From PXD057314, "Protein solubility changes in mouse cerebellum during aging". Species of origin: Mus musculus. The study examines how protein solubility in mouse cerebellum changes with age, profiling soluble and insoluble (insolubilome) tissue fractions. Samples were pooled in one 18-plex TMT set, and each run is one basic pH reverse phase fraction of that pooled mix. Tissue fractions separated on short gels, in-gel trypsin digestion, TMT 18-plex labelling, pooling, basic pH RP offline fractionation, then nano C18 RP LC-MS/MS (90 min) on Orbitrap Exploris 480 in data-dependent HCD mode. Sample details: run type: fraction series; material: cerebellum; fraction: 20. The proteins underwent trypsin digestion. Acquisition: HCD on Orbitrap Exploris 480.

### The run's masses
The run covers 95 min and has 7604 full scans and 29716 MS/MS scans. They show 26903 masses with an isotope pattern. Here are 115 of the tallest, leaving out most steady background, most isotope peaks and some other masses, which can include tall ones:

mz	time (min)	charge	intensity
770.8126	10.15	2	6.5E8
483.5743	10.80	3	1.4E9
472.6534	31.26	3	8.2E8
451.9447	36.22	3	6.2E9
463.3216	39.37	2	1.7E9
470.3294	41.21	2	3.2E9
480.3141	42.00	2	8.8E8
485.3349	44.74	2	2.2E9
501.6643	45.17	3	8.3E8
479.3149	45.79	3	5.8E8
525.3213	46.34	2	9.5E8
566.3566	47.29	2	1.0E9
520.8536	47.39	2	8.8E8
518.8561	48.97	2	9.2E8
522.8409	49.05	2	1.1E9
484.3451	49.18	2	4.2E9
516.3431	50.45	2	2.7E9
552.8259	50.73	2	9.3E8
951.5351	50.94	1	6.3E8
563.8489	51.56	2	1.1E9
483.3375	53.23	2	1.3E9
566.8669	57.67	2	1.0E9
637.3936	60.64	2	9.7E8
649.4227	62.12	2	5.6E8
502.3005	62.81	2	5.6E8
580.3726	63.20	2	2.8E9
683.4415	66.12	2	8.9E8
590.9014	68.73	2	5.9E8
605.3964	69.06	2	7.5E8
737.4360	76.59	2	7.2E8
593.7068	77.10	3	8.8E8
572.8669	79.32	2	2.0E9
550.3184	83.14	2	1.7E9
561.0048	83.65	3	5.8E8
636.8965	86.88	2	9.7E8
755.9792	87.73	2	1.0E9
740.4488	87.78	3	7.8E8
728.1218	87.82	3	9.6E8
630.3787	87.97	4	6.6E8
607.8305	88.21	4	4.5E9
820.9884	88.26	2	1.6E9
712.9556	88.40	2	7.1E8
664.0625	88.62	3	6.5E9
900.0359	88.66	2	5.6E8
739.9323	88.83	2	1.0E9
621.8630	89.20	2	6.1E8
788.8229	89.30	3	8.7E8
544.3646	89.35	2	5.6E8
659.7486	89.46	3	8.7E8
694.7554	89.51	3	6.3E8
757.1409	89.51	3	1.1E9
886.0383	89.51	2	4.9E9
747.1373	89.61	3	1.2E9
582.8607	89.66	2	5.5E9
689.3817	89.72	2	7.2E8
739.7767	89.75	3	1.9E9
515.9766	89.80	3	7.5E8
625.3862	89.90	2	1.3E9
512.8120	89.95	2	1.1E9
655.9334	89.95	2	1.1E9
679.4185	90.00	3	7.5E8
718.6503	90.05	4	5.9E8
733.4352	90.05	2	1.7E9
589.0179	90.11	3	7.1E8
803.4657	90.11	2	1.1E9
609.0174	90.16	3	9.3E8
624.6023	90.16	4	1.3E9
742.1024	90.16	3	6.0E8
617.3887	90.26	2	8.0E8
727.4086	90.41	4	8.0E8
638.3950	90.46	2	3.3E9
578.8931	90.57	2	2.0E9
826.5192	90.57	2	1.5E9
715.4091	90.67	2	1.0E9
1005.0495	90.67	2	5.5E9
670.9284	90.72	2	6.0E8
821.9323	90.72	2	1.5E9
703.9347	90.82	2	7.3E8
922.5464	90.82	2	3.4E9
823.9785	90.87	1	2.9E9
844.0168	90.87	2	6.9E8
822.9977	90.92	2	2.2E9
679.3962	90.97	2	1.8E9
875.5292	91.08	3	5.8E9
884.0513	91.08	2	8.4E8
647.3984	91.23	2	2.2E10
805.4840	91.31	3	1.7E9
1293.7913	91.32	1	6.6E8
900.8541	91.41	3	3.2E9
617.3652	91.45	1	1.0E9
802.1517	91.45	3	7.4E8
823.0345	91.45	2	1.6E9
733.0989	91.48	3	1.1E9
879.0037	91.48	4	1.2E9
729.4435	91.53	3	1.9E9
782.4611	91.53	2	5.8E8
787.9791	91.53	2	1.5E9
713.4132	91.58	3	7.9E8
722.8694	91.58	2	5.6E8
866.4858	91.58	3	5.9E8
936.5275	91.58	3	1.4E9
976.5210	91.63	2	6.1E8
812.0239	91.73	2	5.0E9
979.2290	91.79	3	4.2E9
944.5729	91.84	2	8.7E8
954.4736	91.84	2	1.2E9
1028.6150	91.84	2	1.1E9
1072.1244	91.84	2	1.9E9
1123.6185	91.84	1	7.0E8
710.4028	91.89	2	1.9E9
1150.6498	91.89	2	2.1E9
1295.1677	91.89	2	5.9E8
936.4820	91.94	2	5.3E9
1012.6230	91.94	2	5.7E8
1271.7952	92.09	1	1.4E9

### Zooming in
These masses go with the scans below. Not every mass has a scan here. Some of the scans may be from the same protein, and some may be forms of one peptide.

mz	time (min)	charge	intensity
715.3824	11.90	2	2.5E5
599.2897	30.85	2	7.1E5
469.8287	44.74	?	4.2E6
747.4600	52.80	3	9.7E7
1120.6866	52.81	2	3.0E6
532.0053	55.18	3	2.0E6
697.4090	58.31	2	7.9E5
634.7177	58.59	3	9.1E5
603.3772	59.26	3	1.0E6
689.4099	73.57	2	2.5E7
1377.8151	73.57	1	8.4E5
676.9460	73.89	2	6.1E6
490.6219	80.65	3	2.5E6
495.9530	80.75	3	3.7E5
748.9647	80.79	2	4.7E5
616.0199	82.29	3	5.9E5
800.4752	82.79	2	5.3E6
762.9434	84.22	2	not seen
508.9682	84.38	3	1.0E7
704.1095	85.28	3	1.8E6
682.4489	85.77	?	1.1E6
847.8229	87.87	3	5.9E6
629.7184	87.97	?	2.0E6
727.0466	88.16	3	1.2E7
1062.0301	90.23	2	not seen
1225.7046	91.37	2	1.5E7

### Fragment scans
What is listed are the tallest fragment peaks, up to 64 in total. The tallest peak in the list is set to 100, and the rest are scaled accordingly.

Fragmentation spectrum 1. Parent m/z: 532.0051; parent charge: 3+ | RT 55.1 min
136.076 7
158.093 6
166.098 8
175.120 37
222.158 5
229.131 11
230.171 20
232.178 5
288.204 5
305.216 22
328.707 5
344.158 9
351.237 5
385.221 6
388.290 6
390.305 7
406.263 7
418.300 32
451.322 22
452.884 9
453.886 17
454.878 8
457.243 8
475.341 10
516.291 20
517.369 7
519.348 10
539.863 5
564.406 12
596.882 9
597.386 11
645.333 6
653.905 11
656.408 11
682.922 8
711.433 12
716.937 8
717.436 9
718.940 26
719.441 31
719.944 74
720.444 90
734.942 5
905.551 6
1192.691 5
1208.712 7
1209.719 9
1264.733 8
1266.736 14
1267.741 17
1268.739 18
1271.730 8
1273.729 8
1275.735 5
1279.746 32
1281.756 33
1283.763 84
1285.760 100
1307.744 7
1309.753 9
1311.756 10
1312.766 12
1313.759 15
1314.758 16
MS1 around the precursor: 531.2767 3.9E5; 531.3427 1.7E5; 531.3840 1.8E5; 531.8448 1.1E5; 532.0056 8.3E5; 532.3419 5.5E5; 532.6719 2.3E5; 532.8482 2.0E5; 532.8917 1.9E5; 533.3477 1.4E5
Interpreted peaks:
ion	m/z
y1	175.120
y2	288.204
y4	516.291
y5	645.333
b1	418.300
b2	517.369
b3²⁺	475.341
b4²⁺	539.863
b5²⁺	596.882
b6²⁺	653.905
y1-NH3	158.093
y3-NH3	385.221
a1	390.305
intact tag	305.216
b5²⁺ 13C	597.386
Best candidate: [TMTpro]-LVK[TMTpro]ENNLR, probability 0.99

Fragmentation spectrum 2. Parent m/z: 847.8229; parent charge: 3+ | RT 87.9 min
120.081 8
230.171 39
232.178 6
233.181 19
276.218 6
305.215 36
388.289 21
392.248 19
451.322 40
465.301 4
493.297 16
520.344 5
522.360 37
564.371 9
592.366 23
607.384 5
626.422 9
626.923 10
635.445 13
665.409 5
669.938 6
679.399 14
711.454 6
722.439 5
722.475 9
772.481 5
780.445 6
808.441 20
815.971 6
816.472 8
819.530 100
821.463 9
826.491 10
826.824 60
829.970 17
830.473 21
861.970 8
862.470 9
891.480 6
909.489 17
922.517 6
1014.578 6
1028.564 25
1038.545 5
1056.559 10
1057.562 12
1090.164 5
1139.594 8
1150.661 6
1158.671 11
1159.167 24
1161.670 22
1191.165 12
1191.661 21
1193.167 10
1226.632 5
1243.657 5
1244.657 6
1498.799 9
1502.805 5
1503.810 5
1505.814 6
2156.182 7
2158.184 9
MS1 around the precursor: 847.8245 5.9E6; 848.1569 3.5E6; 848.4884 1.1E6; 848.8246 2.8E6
Interpreted peaks:
ion	m/z
y1	451.322
y2	522.360
y3	635.445
y4	722.475
y5	819.530
y6²⁺	626.422
y7²⁺	669.938
b1	392.248
b2	493.297
b3	592.366
b4	679.399
b5	808.441
b6	909.489
b7	1056.559
b10²⁺	861.970
b6-H2O	891.480
b7-H2O	1038.545
b8-CH4SO	1139.594
b9-CH4SO	1226.632
a2	465.301
a3	564.371
a5	780.445
a7	1028.564
precursor-CH4SO³⁺	826.491
internal-SK[TMTpro]	520.344
immonium F	120.081
intact tag	305.215
y6²⁺ 13C	626.923
b10²⁺ 13C	862.470
b7 13C	1057.562
Best candidate: [TMTpro]-STVSETFM[Oxidation]SK[TMTpro]PSIAK[TMTpro], probability 0.99

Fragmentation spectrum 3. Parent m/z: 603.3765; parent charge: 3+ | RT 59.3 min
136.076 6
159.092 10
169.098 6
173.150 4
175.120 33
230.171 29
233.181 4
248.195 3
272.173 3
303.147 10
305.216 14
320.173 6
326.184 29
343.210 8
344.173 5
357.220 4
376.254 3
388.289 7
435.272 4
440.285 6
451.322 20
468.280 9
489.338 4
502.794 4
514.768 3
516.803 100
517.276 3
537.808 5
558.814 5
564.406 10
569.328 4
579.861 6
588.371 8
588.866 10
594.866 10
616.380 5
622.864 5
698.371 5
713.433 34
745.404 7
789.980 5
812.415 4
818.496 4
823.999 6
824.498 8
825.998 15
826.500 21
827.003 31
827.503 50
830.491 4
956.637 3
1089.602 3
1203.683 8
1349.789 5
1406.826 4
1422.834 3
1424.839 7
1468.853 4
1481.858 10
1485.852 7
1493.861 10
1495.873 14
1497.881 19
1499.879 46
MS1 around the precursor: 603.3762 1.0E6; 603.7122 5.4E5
Interpreted peaks:
ion	m/z
y1	451.322
y2	564.406
b1	468.280
b2	569.328
b3	698.371
b4	812.415
b5²⁺	622.864
a1	440.285
immonium Y	136.076
intact tag	305.216
Best candidate: [TMTpro]-YTENK[TMTpro]LK[TMTpro], probability 0.90

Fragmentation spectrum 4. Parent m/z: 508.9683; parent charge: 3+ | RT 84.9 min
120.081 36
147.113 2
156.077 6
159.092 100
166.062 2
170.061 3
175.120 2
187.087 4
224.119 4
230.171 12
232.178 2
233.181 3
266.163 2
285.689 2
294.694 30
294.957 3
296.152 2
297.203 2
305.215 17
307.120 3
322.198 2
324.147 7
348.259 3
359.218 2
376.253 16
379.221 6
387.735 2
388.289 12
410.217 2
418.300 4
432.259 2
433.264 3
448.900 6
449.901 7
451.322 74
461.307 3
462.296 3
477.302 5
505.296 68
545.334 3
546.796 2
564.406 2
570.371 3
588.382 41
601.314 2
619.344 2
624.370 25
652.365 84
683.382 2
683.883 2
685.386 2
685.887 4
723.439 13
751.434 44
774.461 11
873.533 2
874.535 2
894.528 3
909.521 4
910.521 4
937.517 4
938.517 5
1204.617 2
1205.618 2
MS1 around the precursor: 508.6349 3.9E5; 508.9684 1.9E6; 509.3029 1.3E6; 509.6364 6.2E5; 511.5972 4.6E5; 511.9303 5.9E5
Interpreted peaks:
ion	m/z
y1	451.322
y2	588.382
y2²⁺	294.694
y3	774.461
y3²⁺	387.735
y4	873.533
b1	376.253
b2	505.296
b3	652.365
b4	751.434
b5	937.517
y2-H2O	570.371
y3-NH3²⁺	379.221
a1	348.259
a2	477.302
a3	624.370
a4	723.439
a5	909.521
internal-WH-CO	296.152
internal-WH	324.147
immonium F	120.081
immonium W	159.092
intact tag	305.215
a5 13C	910.521
Best candidate: [TMTpro]-AEFVWHK[TMTpro], probability 0.99

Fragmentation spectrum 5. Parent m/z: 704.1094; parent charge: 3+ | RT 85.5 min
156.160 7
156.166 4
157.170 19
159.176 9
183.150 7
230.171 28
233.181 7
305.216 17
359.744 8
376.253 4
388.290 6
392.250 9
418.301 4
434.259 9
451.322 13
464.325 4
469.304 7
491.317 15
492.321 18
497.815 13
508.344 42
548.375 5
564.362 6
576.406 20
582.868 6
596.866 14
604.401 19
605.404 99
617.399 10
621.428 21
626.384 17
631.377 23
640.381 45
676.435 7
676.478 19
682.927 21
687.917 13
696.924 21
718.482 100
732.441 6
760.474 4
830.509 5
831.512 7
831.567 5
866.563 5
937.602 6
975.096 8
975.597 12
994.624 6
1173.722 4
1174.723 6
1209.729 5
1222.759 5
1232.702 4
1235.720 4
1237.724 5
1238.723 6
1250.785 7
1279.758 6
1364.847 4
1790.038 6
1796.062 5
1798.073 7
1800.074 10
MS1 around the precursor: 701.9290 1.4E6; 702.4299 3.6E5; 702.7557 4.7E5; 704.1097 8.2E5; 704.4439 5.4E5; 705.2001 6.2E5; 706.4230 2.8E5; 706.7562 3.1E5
Interpreted peaks:
ion	m/z
y1	451.322
y2	508.344
y3	621.428
y4	718.482
y4²⁺	359.744
y5	831.567
y9	1173.722
b1	434.259
b2	866.563
b3	937.602
b3²⁺	469.304
b4	994.624
b4²⁺	497.815
b6²⁺	596.866
b7	1279.758
b7²⁺	640.381
b8²⁺	696.924
b11²⁺	830.509
y2-NH3	491.317
y3-NH3	604.401
b6-H2O	1174.723
b7-H2O²⁺	631.377
b8-H2O²⁺	687.917
intact tag	305.216
Best candidate: [TMTpro]-EK[TMTpro]AGPTSLPLGK[TMTpro], probability 0.99

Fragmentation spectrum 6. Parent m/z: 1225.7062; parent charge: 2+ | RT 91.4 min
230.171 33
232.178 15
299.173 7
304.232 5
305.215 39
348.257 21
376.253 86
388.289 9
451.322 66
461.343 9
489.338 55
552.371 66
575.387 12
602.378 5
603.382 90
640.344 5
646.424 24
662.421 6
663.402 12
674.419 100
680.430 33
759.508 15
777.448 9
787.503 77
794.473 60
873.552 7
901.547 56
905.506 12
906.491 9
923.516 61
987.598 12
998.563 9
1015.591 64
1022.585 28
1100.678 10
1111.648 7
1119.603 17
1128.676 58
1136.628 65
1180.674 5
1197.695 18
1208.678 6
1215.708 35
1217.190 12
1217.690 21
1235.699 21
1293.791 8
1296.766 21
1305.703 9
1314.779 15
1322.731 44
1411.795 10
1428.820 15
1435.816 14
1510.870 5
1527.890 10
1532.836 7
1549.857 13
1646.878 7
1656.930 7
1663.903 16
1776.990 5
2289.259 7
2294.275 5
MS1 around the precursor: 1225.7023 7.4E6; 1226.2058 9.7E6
Interpreted peaks:
ion	m/z
y1	451.322
y2	552.371
y3	680.430
y4	794.473
y5	923.516
y6	1022.585
y7	1136.628
y8	1235.699
y9	1322.731
y10	1435.816
y11	1549.857
y12	1663.903
y13	1776.990
b1	376.253
b2	489.338
b3	603.382
b4	674.419
b5	787.503
b6	901.547
b7	1015.591
b8	1128.676
b9	1215.708
b10	1314.779
b11	1428.820
b12	1527.890
b13	1656.930
y3-H2O	662.421
y3-NH3	663.402
y4-NH3	777.448
y5-H2O	905.506
y5-NH3	906.491
y7-NH3	1119.603
y8-H2O	1217.690
y9-NH3	1305.703
y11-NH3	1532.836
y12-NH3	1646.878
b7-NH3	998.563
b8-NH3	1111.648
b9-H2O	1197.695
b10-H2O	1296.766
b11-NH3	1411.795
b12-NH3	1510.870
a1	348.257
a2	461.343
a3	575.387
a4	646.424
a5	759.508
a6	873.552
a7	987.598
a8	1100.678
precursor-NH3²⁺	1217.190
internal-LNA	299.173
intact tag	305.215
Best candidate: [TMTpro]-ALNALNNLSVNVENQTK[TMTpro], probability 0.99

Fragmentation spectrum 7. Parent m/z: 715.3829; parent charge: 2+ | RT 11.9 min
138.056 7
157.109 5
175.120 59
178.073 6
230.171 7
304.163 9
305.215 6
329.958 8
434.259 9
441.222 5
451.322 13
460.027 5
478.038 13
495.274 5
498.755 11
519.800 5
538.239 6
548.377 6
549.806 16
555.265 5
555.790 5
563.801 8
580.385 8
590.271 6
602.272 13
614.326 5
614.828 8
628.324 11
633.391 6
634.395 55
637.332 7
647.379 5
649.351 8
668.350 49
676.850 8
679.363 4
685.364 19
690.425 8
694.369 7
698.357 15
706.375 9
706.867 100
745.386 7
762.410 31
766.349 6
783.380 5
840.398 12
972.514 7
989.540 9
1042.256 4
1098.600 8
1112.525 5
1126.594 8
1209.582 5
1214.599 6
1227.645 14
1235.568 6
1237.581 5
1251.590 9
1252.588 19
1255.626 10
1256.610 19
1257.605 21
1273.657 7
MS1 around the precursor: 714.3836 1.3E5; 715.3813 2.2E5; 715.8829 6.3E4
Interpreted peaks:
ion	m/z
y1	175.120
y2	304.163
y3	441.222
y4	555.265
y5	668.350
y6	783.380
y7	840.398
y8²⁺	498.755
b1	434.259
b3	647.379
b4	762.410
b6	989.540
b6²⁺	495.274
b7	1126.594
b7²⁺	563.801
b8²⁺	628.324
y1-H2O	157.109
y4-NH3	538.239
y6-NH3	766.349
b4-NH3	745.386
b6-NH3	972.514
a7	1098.600
precursor-H2O²⁺	706.375
precursor-NH3²⁺	706.867
intact tag	305.215
Best candidate: [TMTpro]-ERGDINHER, probability 0.99

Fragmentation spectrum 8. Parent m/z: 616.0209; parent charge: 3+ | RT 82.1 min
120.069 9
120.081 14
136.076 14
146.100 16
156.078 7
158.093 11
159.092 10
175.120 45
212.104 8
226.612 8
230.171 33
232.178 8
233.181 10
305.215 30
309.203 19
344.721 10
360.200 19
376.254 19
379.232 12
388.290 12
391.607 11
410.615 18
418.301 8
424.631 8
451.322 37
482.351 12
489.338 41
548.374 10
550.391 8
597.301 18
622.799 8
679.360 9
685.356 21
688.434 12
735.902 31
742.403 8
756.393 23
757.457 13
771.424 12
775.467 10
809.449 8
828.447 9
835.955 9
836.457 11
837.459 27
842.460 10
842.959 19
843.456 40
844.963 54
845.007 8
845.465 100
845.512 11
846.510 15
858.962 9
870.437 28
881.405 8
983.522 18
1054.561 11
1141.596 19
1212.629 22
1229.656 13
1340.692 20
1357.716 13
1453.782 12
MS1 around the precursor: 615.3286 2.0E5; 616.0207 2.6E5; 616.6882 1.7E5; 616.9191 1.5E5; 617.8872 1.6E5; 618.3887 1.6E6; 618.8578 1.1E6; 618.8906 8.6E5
Interpreted peaks:
ion	m/z
y1	175.120
y3	360.200
y11	1229.656
y12	1357.716
y12²⁺	679.360
y13²⁺	735.902
b1	376.254
b2	489.338
b4	688.434
b5	775.467
b6	846.510
y1-NH3	158.093
y5-NH3	685.356
y6-NH3	756.393
y7-NH3	870.437
y8-NH3	983.522
y9-NH3	1054.561
y10-NH3	1141.596
y11-NH3	1212.629
y12-NH3	1340.692
y13-NH3	1453.782
b5-H2O	757.457
immonium W	159.092
intact tag	305.215
Best candidate: [TMTpro]-ALQASALNAWRGQR, probability 0.99

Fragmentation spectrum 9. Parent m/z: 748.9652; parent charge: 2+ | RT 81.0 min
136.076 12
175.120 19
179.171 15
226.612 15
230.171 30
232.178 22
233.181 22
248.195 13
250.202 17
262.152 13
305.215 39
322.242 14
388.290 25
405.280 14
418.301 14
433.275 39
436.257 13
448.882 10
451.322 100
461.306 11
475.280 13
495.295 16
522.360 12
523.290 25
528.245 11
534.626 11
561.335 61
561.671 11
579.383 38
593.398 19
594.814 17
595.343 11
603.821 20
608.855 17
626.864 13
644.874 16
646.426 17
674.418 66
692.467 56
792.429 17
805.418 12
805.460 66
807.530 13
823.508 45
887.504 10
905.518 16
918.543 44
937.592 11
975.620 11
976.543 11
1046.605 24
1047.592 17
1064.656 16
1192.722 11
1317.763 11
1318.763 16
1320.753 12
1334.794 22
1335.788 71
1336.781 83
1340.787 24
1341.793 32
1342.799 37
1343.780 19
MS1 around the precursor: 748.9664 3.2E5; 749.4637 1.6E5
Interpreted peaks:
ion	m/z
y1	451.322
y2	579.383
y3	692.467
y4	823.508
y6	1064.656
b1	433.275
b2	561.335
b3	674.418
b4	805.460
b5	918.543
b6	1046.605
a1	405.280
a3	646.426
intact tag	305.215
Best candidate: [TMTpro]-QQLMLQK[TMTpro], probability 0.90

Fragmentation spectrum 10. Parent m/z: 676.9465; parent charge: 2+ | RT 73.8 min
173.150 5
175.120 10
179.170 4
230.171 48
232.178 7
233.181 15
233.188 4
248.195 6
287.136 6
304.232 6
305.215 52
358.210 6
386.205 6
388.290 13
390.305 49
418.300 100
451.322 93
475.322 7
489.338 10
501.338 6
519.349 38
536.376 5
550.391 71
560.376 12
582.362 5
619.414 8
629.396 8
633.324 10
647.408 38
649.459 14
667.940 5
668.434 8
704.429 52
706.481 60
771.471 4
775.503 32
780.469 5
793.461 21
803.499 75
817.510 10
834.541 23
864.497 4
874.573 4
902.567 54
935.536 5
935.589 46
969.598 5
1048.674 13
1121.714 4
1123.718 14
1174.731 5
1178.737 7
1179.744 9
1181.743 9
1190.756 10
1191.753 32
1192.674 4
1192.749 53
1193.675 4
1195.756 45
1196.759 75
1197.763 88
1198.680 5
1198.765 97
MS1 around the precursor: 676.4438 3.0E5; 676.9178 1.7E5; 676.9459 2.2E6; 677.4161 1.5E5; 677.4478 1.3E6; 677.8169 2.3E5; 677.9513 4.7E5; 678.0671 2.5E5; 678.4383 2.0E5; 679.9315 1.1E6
Interpreted peaks:
ion	m/z
y1	451.322
y2	550.391
y3	649.459
y4	706.481
y5	834.541
y6	935.589
b1	418.300
b2	519.349
b3	647.408
b4	704.429
b5	803.499
b6	902.567
y5-NH3	817.510
b2-H2O	501.338
b3-H2O	629.396
a1	390.305
a3	619.414
a5	775.503
a6	874.573
precursor-H2O²⁺	667.940
precursor-NH3²⁺	668.434
internal-TQG	287.136
internal-TQGV	386.205
intact tag	305.215
Best candidate: [TMTpro]-LTQGVVK[TMTpro], probability 0.99

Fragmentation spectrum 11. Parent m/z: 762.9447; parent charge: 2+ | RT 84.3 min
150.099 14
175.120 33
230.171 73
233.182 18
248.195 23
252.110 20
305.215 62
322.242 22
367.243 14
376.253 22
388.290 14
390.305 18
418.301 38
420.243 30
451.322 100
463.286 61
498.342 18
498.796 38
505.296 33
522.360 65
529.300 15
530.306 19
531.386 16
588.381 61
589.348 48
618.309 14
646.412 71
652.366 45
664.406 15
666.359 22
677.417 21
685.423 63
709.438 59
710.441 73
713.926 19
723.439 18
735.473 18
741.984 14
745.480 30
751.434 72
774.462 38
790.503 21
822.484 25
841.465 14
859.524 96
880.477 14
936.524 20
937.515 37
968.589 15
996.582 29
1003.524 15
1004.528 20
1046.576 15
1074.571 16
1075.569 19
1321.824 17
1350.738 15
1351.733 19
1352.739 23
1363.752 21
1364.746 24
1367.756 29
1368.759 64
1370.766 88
The same neutral mass as scan 4, at another charge. Recurring here: that scan's b1, b2, b3, b4, b5, y1, y2 and y3.
Interpreted peaks:
ion	m/z
y1	451.322
y2	588.381
y3	774.462
b1	376.253
b2	505.296
b3	652.366
b4	751.434
b5	937.515
b6	1074.571
a4	723.439
a6	1046.576
intact tag	305.215
b6 13C	1075.569
Best candidate: [TMTpro]-AEFVWHK[TMTpro], probability 0.99

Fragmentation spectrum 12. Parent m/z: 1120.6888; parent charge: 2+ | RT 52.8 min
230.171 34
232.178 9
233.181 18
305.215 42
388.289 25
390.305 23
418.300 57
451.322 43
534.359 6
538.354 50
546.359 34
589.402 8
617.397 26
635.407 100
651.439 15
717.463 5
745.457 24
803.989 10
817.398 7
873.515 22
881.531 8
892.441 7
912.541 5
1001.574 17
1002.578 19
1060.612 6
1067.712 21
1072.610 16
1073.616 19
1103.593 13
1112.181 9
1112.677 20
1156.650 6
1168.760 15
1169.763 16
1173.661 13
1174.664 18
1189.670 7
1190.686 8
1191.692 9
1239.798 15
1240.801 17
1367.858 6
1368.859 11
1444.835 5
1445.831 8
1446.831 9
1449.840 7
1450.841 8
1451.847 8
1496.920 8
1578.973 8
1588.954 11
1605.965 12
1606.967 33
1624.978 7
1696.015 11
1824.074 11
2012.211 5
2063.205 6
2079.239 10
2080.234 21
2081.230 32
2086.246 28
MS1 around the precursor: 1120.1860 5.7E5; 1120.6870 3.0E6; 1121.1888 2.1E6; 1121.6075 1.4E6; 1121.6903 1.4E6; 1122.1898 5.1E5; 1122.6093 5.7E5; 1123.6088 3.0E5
Interpreted peaks:
ion	m/z
y1	451.322
y2	538.354
y3	635.407
y4	1067.712
y5	1168.760
y6	1239.798
y7	1367.858
b1	418.300
b2	546.359
b3	617.397
b4	745.457
b5	873.515
b6	1001.574
b7	1072.610
b8	1173.661
b9	1605.965
a1	390.305
a3	589.402
a4	717.463
precursor-NH3²⁺	1112.181
internal-TK[TMTpro]	534.359
intact tag	305.215
b6 13C	1002.578
b7 13C	1073.616
precursor-NH3²⁺ 13C	1112.677
y5 13C	1169.763
b8 13C	1174.664
y6 13C	1240.801
Best candidate: [TMTpro]-IQAQQQATK[TMTpro]PSK[TMTpro], probability 0.99

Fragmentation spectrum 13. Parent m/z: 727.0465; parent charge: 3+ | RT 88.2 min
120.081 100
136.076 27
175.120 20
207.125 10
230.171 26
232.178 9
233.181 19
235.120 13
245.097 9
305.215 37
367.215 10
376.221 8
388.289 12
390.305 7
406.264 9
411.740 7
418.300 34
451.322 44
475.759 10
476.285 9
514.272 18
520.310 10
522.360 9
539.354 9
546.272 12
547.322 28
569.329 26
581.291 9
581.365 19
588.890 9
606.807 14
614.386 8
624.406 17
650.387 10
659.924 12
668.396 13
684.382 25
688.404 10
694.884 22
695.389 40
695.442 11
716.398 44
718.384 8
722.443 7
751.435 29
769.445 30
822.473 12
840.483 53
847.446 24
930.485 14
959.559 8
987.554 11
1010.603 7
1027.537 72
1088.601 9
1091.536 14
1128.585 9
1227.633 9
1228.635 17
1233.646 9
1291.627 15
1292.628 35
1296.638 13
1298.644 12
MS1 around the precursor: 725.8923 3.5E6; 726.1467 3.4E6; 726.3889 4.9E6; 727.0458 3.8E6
Interpreted peaks:
ion	m/z
y1	175.120
y4	476.285
y5	547.322
y6	684.382
y7	847.446
y9	1091.536
y9²⁺	546.272
b1	418.300
b2	581.365
b3	668.396
b4	769.445
b5	840.483
b6	987.554
b7	1088.601
y8-CH4SO	930.485
y9-CH4SO	1027.537
y9-CH4SO²⁺	514.272
y10-CH4SO	1128.585
b3-H2O	650.387
b4-H2O	751.435
b5-H2O	822.473
a1	390.305
a6	959.559
immonium F	120.081
immonium Y	136.076
intact tag	305.215
Best candidate: [TMTpro]-IYSTAFTPM[Oxidation]YHAVTTR, probability 0.99

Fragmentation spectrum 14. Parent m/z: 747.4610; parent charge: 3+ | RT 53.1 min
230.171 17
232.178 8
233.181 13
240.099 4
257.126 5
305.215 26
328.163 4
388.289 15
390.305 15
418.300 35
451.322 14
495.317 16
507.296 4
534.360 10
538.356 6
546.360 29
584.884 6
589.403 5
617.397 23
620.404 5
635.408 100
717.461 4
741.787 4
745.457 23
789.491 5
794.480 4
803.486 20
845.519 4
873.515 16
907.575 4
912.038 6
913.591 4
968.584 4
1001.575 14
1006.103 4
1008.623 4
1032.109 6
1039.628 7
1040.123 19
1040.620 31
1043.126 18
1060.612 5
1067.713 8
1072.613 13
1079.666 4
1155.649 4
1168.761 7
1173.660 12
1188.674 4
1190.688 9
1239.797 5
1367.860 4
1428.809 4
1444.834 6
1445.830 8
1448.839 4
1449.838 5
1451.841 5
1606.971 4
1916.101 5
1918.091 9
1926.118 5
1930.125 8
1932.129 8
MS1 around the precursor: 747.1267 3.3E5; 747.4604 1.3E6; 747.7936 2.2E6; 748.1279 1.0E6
Same neutral mass as scan 12, at another charge and at about the same time. Recurring here: that scan's b8, y1, y2, y3, y4, y5, y6 and y7.
Interpreted peaks:
ion	m/z
y1	451.322
y2	538.356
y3	635.408
y4	1067.713
y4²⁺	534.360
y5	1168.761
y5²⁺	584.884
y6	1239.797
y6²⁺	620.404
y7	1367.860
y11²⁺	912.038
b1	418.300
b2	546.360
b3	617.397
b4	745.457
b5	873.515
b6	1001.575
b7	1072.613
b8	1173.660
b9²⁺	803.486
b8-H2O	1155.649
b9-H2O²⁺	794.480
a1	390.305
a3	589.403
a4	717.461
a5	845.519
precursor-NH3³⁺	741.787
internal-QQ	257.126
internal-QAQ	328.163
intact tag	305.215
Best candidate: [TMTpro]-IQAQQQATK[TMTpro]PSK[TMTpro], probability 0.99

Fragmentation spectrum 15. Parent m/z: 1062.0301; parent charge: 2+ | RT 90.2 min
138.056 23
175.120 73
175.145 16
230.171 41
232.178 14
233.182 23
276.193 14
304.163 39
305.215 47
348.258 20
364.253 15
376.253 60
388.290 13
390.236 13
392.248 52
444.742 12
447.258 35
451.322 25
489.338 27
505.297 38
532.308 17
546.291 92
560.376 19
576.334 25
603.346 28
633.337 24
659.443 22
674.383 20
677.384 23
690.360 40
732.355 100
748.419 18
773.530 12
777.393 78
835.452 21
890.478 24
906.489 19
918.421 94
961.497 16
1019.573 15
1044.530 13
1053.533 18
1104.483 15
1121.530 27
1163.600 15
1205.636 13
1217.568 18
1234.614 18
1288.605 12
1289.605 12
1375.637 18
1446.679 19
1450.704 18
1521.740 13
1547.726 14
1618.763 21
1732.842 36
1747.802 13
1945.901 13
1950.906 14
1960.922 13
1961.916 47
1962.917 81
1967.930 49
Interpreted peaks:
ion	m/z
y1	175.120
y2	304.163
y4	546.291
y6	732.355
y8	918.421
y10	1104.483
y11	1217.568
y12	1288.605
y13	1375.637
y14	1446.679
y15	1547.726
y16	1618.763
y17	1747.802
b1	376.253
b2	505.297
b3	576.334
b4	677.384
b5	748.419
b6	835.452
b7	906.489
b8	1019.573
b10	1205.636
a1	348.258
intact tag	305.215
y12 13C	1289.605
Best candidate: [TMTpro]-AEATASALADADADLEER, probability 0.99

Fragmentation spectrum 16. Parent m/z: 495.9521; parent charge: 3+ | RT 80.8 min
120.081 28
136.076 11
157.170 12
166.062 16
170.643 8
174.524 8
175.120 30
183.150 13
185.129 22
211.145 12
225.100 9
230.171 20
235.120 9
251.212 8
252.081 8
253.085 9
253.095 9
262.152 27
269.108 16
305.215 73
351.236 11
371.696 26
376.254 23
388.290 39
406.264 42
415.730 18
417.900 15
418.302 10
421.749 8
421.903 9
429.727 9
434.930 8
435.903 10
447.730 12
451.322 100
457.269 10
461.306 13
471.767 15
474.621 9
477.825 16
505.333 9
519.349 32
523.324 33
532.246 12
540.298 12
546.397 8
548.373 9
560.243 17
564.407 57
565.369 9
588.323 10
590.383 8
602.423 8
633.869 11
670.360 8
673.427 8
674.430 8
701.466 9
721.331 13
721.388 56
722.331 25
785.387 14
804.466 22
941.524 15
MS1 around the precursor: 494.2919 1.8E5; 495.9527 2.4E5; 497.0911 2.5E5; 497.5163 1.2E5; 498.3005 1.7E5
Interpreted peaks:
ion	m/z
y1	451.322
y2	564.407
y3	701.466
y3²⁺	351.236
b1	376.254
b2	523.324
b3	670.360
b4	785.387
y2-H2O	546.397
b4-CH4SO	721.388
precursor-CH4SO³⁺	474.621
immonium F	120.081
intact tag	305.215
Best candidate: [TMTpro]-AFM[Oxidation]DHLK[TMTpro], probability 0.99

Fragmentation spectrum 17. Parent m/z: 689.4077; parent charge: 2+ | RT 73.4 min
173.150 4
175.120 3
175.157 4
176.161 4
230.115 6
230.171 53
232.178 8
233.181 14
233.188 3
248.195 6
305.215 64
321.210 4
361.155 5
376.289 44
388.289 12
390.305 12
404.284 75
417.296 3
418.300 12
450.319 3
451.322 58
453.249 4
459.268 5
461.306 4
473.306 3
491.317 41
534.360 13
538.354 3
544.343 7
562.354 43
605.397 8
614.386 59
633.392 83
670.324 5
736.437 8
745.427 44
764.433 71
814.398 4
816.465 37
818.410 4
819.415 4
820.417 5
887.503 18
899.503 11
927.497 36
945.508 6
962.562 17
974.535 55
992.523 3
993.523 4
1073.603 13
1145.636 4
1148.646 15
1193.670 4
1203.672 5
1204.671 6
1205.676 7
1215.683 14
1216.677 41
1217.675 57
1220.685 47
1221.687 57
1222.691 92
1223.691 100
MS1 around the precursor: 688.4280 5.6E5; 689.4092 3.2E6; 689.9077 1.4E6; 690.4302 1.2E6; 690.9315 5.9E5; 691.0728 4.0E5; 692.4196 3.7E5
Interpreted peaks:
ion	m/z
y1	451.322
y2	614.386
y3	745.427
y4	816.465
y5	887.503
y6	974.535
b1	404.284
b2	491.317
b3	562.354
b4	633.392
b5	764.433
b6	927.497
b2-H2O	473.306
b3-H2O	544.343
a1	376.289
a3	534.360
a4	605.397
a5	736.437
a6	899.503
internal-SAA	230.115
internal-SAAM	361.155
intact tag	305.215
Best candidate: [TMTpro]-VSAAMYK[TMTpro], probability 0.99

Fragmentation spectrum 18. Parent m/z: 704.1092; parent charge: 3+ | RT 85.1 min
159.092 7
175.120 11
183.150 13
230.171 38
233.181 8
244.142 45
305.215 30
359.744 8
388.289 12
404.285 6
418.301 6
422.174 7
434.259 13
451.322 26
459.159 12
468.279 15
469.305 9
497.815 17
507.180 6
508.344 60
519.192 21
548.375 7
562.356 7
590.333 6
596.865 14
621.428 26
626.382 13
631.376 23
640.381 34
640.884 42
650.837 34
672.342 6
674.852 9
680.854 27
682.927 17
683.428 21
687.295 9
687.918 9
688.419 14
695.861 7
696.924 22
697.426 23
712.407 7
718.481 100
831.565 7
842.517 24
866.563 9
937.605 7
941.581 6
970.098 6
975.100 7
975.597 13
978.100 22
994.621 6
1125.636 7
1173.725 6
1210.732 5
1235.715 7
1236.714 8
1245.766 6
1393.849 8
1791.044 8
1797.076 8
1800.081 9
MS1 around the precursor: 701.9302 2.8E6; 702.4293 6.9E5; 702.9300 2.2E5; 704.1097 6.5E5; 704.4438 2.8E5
The same precursor as scan 5 and at about the same time. Shared peaks include scan 5's b8²⁺, y1, y2, y3, y4, y4²⁺, y5 and y9.
Interpreted peaks:
ion	m/z
y1	451.322
y2	508.344
y3	621.428
y4	718.481
y4²⁺	359.744
y5	831.565
y9	1173.725
b1	434.259
b2	866.563
b3	937.605
b3²⁺	469.305
b4	994.621
b4²⁺	497.815
b6²⁺	596.865
b7²⁺	640.381
b8²⁺	696.924
b7-H2O²⁺	631.376
b8-H2O²⁺	687.918
intact tag	305.215
b7²⁺ 13C	640.884
b8-H2O²⁺ 13C	688.419
b8²⁺ 13C	697.426
Best candidate: [TMTpro]-EK[TMTpro]AGPTSLPLGK[TMTpro], probability 0.99

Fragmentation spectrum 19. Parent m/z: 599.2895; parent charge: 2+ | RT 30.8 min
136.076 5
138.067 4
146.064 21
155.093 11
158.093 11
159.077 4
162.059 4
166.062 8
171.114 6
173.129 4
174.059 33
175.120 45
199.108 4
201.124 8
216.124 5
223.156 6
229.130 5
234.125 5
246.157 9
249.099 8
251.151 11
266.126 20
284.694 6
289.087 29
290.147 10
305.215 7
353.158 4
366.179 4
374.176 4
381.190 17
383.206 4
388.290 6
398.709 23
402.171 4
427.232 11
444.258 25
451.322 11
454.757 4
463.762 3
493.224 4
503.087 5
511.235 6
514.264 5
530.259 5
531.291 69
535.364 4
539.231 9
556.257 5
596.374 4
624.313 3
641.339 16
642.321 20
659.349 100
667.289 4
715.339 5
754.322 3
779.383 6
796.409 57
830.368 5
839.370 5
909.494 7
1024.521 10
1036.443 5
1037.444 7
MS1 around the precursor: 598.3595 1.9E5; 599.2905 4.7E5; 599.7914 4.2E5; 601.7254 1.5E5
Interpreted peaks:
ion	m/z
y1	175.120
y2	246.157
y4	444.258
y5	531.291
y6	659.349
y7	796.409
y7²⁺	398.709
y8	909.494
y9	1024.521
b1	174.059
b2	289.087
b3	402.171
b4	539.231
b5	667.289
b6	754.322
y1-NH3	158.093
y2-NH3	229.130
y4-NH3	427.232
y5-NH3	514.264
y6-H2O	641.339
y6-NH3	642.321
y7-NH3	779.383
a1	146.064
a3	374.176
a4	511.235
internal-PT-CO	171.114
internal-PT	199.108
internal-LH-CO	223.156
internal-LH	251.151
internal-HQ	266.126
internal-HQS	353.158
internal-DLH	366.179
Best candidate: [Acetyl]-MDLHQSPTAR, probability 0.99

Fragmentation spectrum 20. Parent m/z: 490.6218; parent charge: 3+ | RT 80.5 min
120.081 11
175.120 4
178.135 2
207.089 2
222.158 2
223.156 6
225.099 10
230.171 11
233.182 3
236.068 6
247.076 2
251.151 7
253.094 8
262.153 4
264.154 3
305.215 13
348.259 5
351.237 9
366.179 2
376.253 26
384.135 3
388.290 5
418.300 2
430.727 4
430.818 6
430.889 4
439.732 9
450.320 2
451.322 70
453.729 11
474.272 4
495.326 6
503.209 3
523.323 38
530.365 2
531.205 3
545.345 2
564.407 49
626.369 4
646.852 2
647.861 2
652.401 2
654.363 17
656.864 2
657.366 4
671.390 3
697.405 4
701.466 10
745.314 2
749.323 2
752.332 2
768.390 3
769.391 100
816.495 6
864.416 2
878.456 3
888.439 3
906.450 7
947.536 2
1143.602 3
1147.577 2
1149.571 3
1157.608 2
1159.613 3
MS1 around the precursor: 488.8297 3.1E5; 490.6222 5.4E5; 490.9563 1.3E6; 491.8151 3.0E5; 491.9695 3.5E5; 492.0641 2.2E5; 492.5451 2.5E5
Compared with scan 16, the neutral mass is about 15.99 Da lighter. The peaks in common include that scan's b1, b2, y1, y2, y3 and y3²⁺. Shifted by that mass: that scan's b3 to 654.363, b4 to 769.391.
Interpreted peaks:
ion	m/z
y1	451.322
y2	564.407
y3	701.466
y3²⁺	351.237
y4	816.495
y5	947.536
y5²⁺	474.272
b1	376.253
b2	523.323
b3	654.363
b4	769.391
b5	906.450
b5²⁺	453.729
b5-H2O	888.439
a1	348.259
a2	495.326
a3	626.369
a5	878.456
internal-HL-CO	223.156
internal-DH-CO	225.099
internal-MD	247.076
internal-HL	251.151
internal-DH	253.094
internal-DHL	366.179
internal-MDH	384.135
internal-FMDH	531.205
immonium F	120.081
intact tag	305.215
Best candidate: [TMTpro]-AFMDHLK[TMTpro], probability 0.99

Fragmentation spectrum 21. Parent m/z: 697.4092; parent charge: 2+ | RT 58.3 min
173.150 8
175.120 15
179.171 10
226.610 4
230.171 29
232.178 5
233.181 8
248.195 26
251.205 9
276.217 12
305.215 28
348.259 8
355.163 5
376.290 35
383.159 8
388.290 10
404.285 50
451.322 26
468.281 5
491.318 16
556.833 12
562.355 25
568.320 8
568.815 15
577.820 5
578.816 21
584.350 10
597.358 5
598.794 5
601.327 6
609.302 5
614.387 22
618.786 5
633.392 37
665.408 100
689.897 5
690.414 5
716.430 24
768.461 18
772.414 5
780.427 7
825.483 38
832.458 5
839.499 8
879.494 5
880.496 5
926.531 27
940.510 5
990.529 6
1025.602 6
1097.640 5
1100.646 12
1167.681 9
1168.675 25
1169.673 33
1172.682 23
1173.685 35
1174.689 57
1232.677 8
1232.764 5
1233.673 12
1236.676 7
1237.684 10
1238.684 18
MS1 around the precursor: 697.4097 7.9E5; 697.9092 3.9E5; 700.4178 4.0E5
Compared with scan 17, the neutral mass is about 16.00 Da heavier. Shared peaks include scan 17's b1, b2, b3, b4, y1 and y2. Moved by the same mass: scan 17's b5 to 780.427, y4 to 832.458, y6 to 990.529.
Interpreted peaks:
ion	m/z
y1	451.322
y2	614.387
y4	832.458
y6	990.529
b1	404.285
b2	491.318
b3	562.355
b4	633.392
b5	780.427
y2-NH3	597.358
y4-CH4SO	768.461
y5-CH4SO	839.499
y6-CH4SO	926.531
b5-CH4SO	716.430
b6-CH4SO	879.494
a1	376.290
precursor-CH4SO²⁺	665.408
intact tag	305.215
b6-CH4SO 13C	880.496
Best candidate: [TMTpro]-VSAAM[Oxidation]YK[TMTpro], probability 0.99

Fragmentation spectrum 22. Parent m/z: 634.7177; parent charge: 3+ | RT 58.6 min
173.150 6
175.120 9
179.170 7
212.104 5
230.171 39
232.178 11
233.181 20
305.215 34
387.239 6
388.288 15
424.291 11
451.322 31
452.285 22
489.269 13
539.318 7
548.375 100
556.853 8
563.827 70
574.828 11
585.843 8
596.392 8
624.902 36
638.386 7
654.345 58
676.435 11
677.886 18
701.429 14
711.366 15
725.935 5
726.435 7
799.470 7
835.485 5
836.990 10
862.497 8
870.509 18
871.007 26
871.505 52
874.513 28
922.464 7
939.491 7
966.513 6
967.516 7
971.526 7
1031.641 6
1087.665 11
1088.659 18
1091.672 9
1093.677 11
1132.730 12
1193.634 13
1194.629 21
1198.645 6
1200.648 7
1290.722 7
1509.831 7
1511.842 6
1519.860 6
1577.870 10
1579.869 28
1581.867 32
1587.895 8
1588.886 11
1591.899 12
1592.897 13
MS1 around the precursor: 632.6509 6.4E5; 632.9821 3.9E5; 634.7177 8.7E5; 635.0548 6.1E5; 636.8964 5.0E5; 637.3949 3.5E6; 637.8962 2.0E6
Interpreted peaks:
ion	m/z
y1	451.322
y2	548.375
y6²⁺	596.392
y7²⁺	624.902
y9²⁺	725.935
b1	452.285
b2	539.318
b3	654.345
b4	711.366
b7	922.464
b8²⁺	677.886
a1	424.291
internal-GPG	212.104
intact tag	305.215
y9²⁺ 13C	726.435
Best candidate: [TMTpro]-FSDGPGGK[TMTpro]PK[TMTpro], probability 0.99

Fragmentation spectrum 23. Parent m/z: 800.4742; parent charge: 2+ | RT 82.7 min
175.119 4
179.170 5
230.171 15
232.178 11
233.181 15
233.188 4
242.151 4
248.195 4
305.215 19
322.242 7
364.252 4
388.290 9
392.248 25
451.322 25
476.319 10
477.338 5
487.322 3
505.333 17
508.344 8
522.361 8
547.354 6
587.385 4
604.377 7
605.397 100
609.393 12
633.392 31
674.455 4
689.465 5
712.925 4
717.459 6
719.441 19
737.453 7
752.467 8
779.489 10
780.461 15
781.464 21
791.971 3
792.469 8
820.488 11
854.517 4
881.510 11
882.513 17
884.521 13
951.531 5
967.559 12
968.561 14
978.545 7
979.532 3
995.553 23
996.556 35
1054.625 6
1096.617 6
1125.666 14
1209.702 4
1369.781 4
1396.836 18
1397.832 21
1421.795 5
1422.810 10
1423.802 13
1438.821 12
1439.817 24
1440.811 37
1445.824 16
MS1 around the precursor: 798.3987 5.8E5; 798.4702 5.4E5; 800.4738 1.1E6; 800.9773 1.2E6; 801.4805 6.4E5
Interpreted peaks:
ion	m/z
y1	451.322
y2	508.344
y3	605.397
y4	719.441
y5	820.488
y6	967.559
b1	392.248
b2	505.333
b3	633.392
b4	780.461
b5	881.510
b6	995.553
y3-H2O	587.385
b2-H2O	487.322
a1	364.252
a2	477.338
a4	752.467
intact tag	305.215
y6 13C	968.561
Best candidate: [TMTpro]-SLQFTNPGK[TMTpro], probability 0.99

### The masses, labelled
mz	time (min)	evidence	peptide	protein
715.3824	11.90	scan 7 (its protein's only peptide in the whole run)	[TMTpro]-ERGDINHER	Atp1b1 (rests on one peptide)
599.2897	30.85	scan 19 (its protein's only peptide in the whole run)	[Acetyl]-MDLHQSPTAR	Slc24a2 (rests on one peptide)
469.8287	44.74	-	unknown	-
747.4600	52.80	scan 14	[TMTpro]-IQAQQQATK[TMTpro]PSK[TMTpro]	Srcin1
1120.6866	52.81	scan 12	[TMTpro]-IQAQQQATK[TMTpro]PSK[TMTpro]	Srcin1
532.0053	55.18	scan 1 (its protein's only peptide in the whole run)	[TMTpro]-LVK[TMTpro]ENNLR	Macrod2 (rests on one peptide)
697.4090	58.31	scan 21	[TMTpro]-VSAAM[Oxidation]YK[TMTpro]	Cyfip1
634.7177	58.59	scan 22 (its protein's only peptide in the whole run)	[TMTpro]-FSDGPGGK[TMTpro]PK[TMTpro]	Tnrc18 (rests on one peptide)
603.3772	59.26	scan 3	[TMTpro]-YTENK[TMTpro]LK[TMTpro]	Srgap2
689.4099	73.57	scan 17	[TMTpro]-VSAAMYK[TMTpro]	Cyfip1
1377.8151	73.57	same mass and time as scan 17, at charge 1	[TMTpro]-VSAAMYK[TMTpro]	Cyfip1
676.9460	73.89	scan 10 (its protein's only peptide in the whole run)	[TMTpro]-LTQGVVK[TMTpro]	Uba3 (rests on one peptide)
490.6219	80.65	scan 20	[TMTpro]-AFMDHLK[TMTpro]	Srcin1 (or a close relative)
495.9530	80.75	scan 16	[TMTpro]-AFM[Oxidation]DHLK[TMTpro]	Srcin1 (or a close relative)
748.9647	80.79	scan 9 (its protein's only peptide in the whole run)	[TMTpro]-QQLMLQK[TMTpro]	Kiaa1328 (rests on one peptide)
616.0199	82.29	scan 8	[TMTpro]-ALQASALNAWRGQR	Aldoc
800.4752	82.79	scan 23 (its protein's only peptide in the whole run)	[TMTpro]-SLQFTNPGK[TMTpro]	Arl14ep (rests on one peptide)
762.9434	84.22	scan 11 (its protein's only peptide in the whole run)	[TMTpro]-AEFVWHK[TMTpro]	Snx4 (rests on one peptide)
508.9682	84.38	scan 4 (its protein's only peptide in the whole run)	[TMTpro]-AEFVWHK[TMTpro]	Snx4 (rests on one peptide)
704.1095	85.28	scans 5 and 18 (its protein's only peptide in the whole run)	[TMTpro]-EK[TMTpro]AGPTSLPLGK[TMTpro]	Bcas1 (rests on one peptide)
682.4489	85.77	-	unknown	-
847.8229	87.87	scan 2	[TMTpro]-STVSETFM[Oxidation]SK[TMTpro]PSIAK[TMTpro]	Srgap2
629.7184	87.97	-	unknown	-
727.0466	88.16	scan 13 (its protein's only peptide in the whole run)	[TMTpro]-IYSTAFTPM[Oxidation]YHAVTTR	Gsr (rests on one peptide)
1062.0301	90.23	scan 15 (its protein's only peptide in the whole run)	[TMTpro]-AEATASALADADADLEER	Chmp2a (rests on one peptide)
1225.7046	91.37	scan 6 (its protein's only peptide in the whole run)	[TMTpro]-ALNALNNLSVNVENQTK[TMTpro]	Armc10 (rests on one peptide)

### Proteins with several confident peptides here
- Scans 2 and 3: 2 peptides of SLIT-ROBO Rho GTPase-activating protein 2 (Srgap2, Q91Z67). These scans cover residues 239-245 and 424-438 of its 1071 residues.
- Scans 12, 14, 16 and 20: 2 peptides of SRC kinase signaling inhibitor 1 (Srcin1, Q9QWI6). These scans cover residues 116-122 and 1201-1212 of its 1250 residues. 1 of the peptides could also come from a close relative.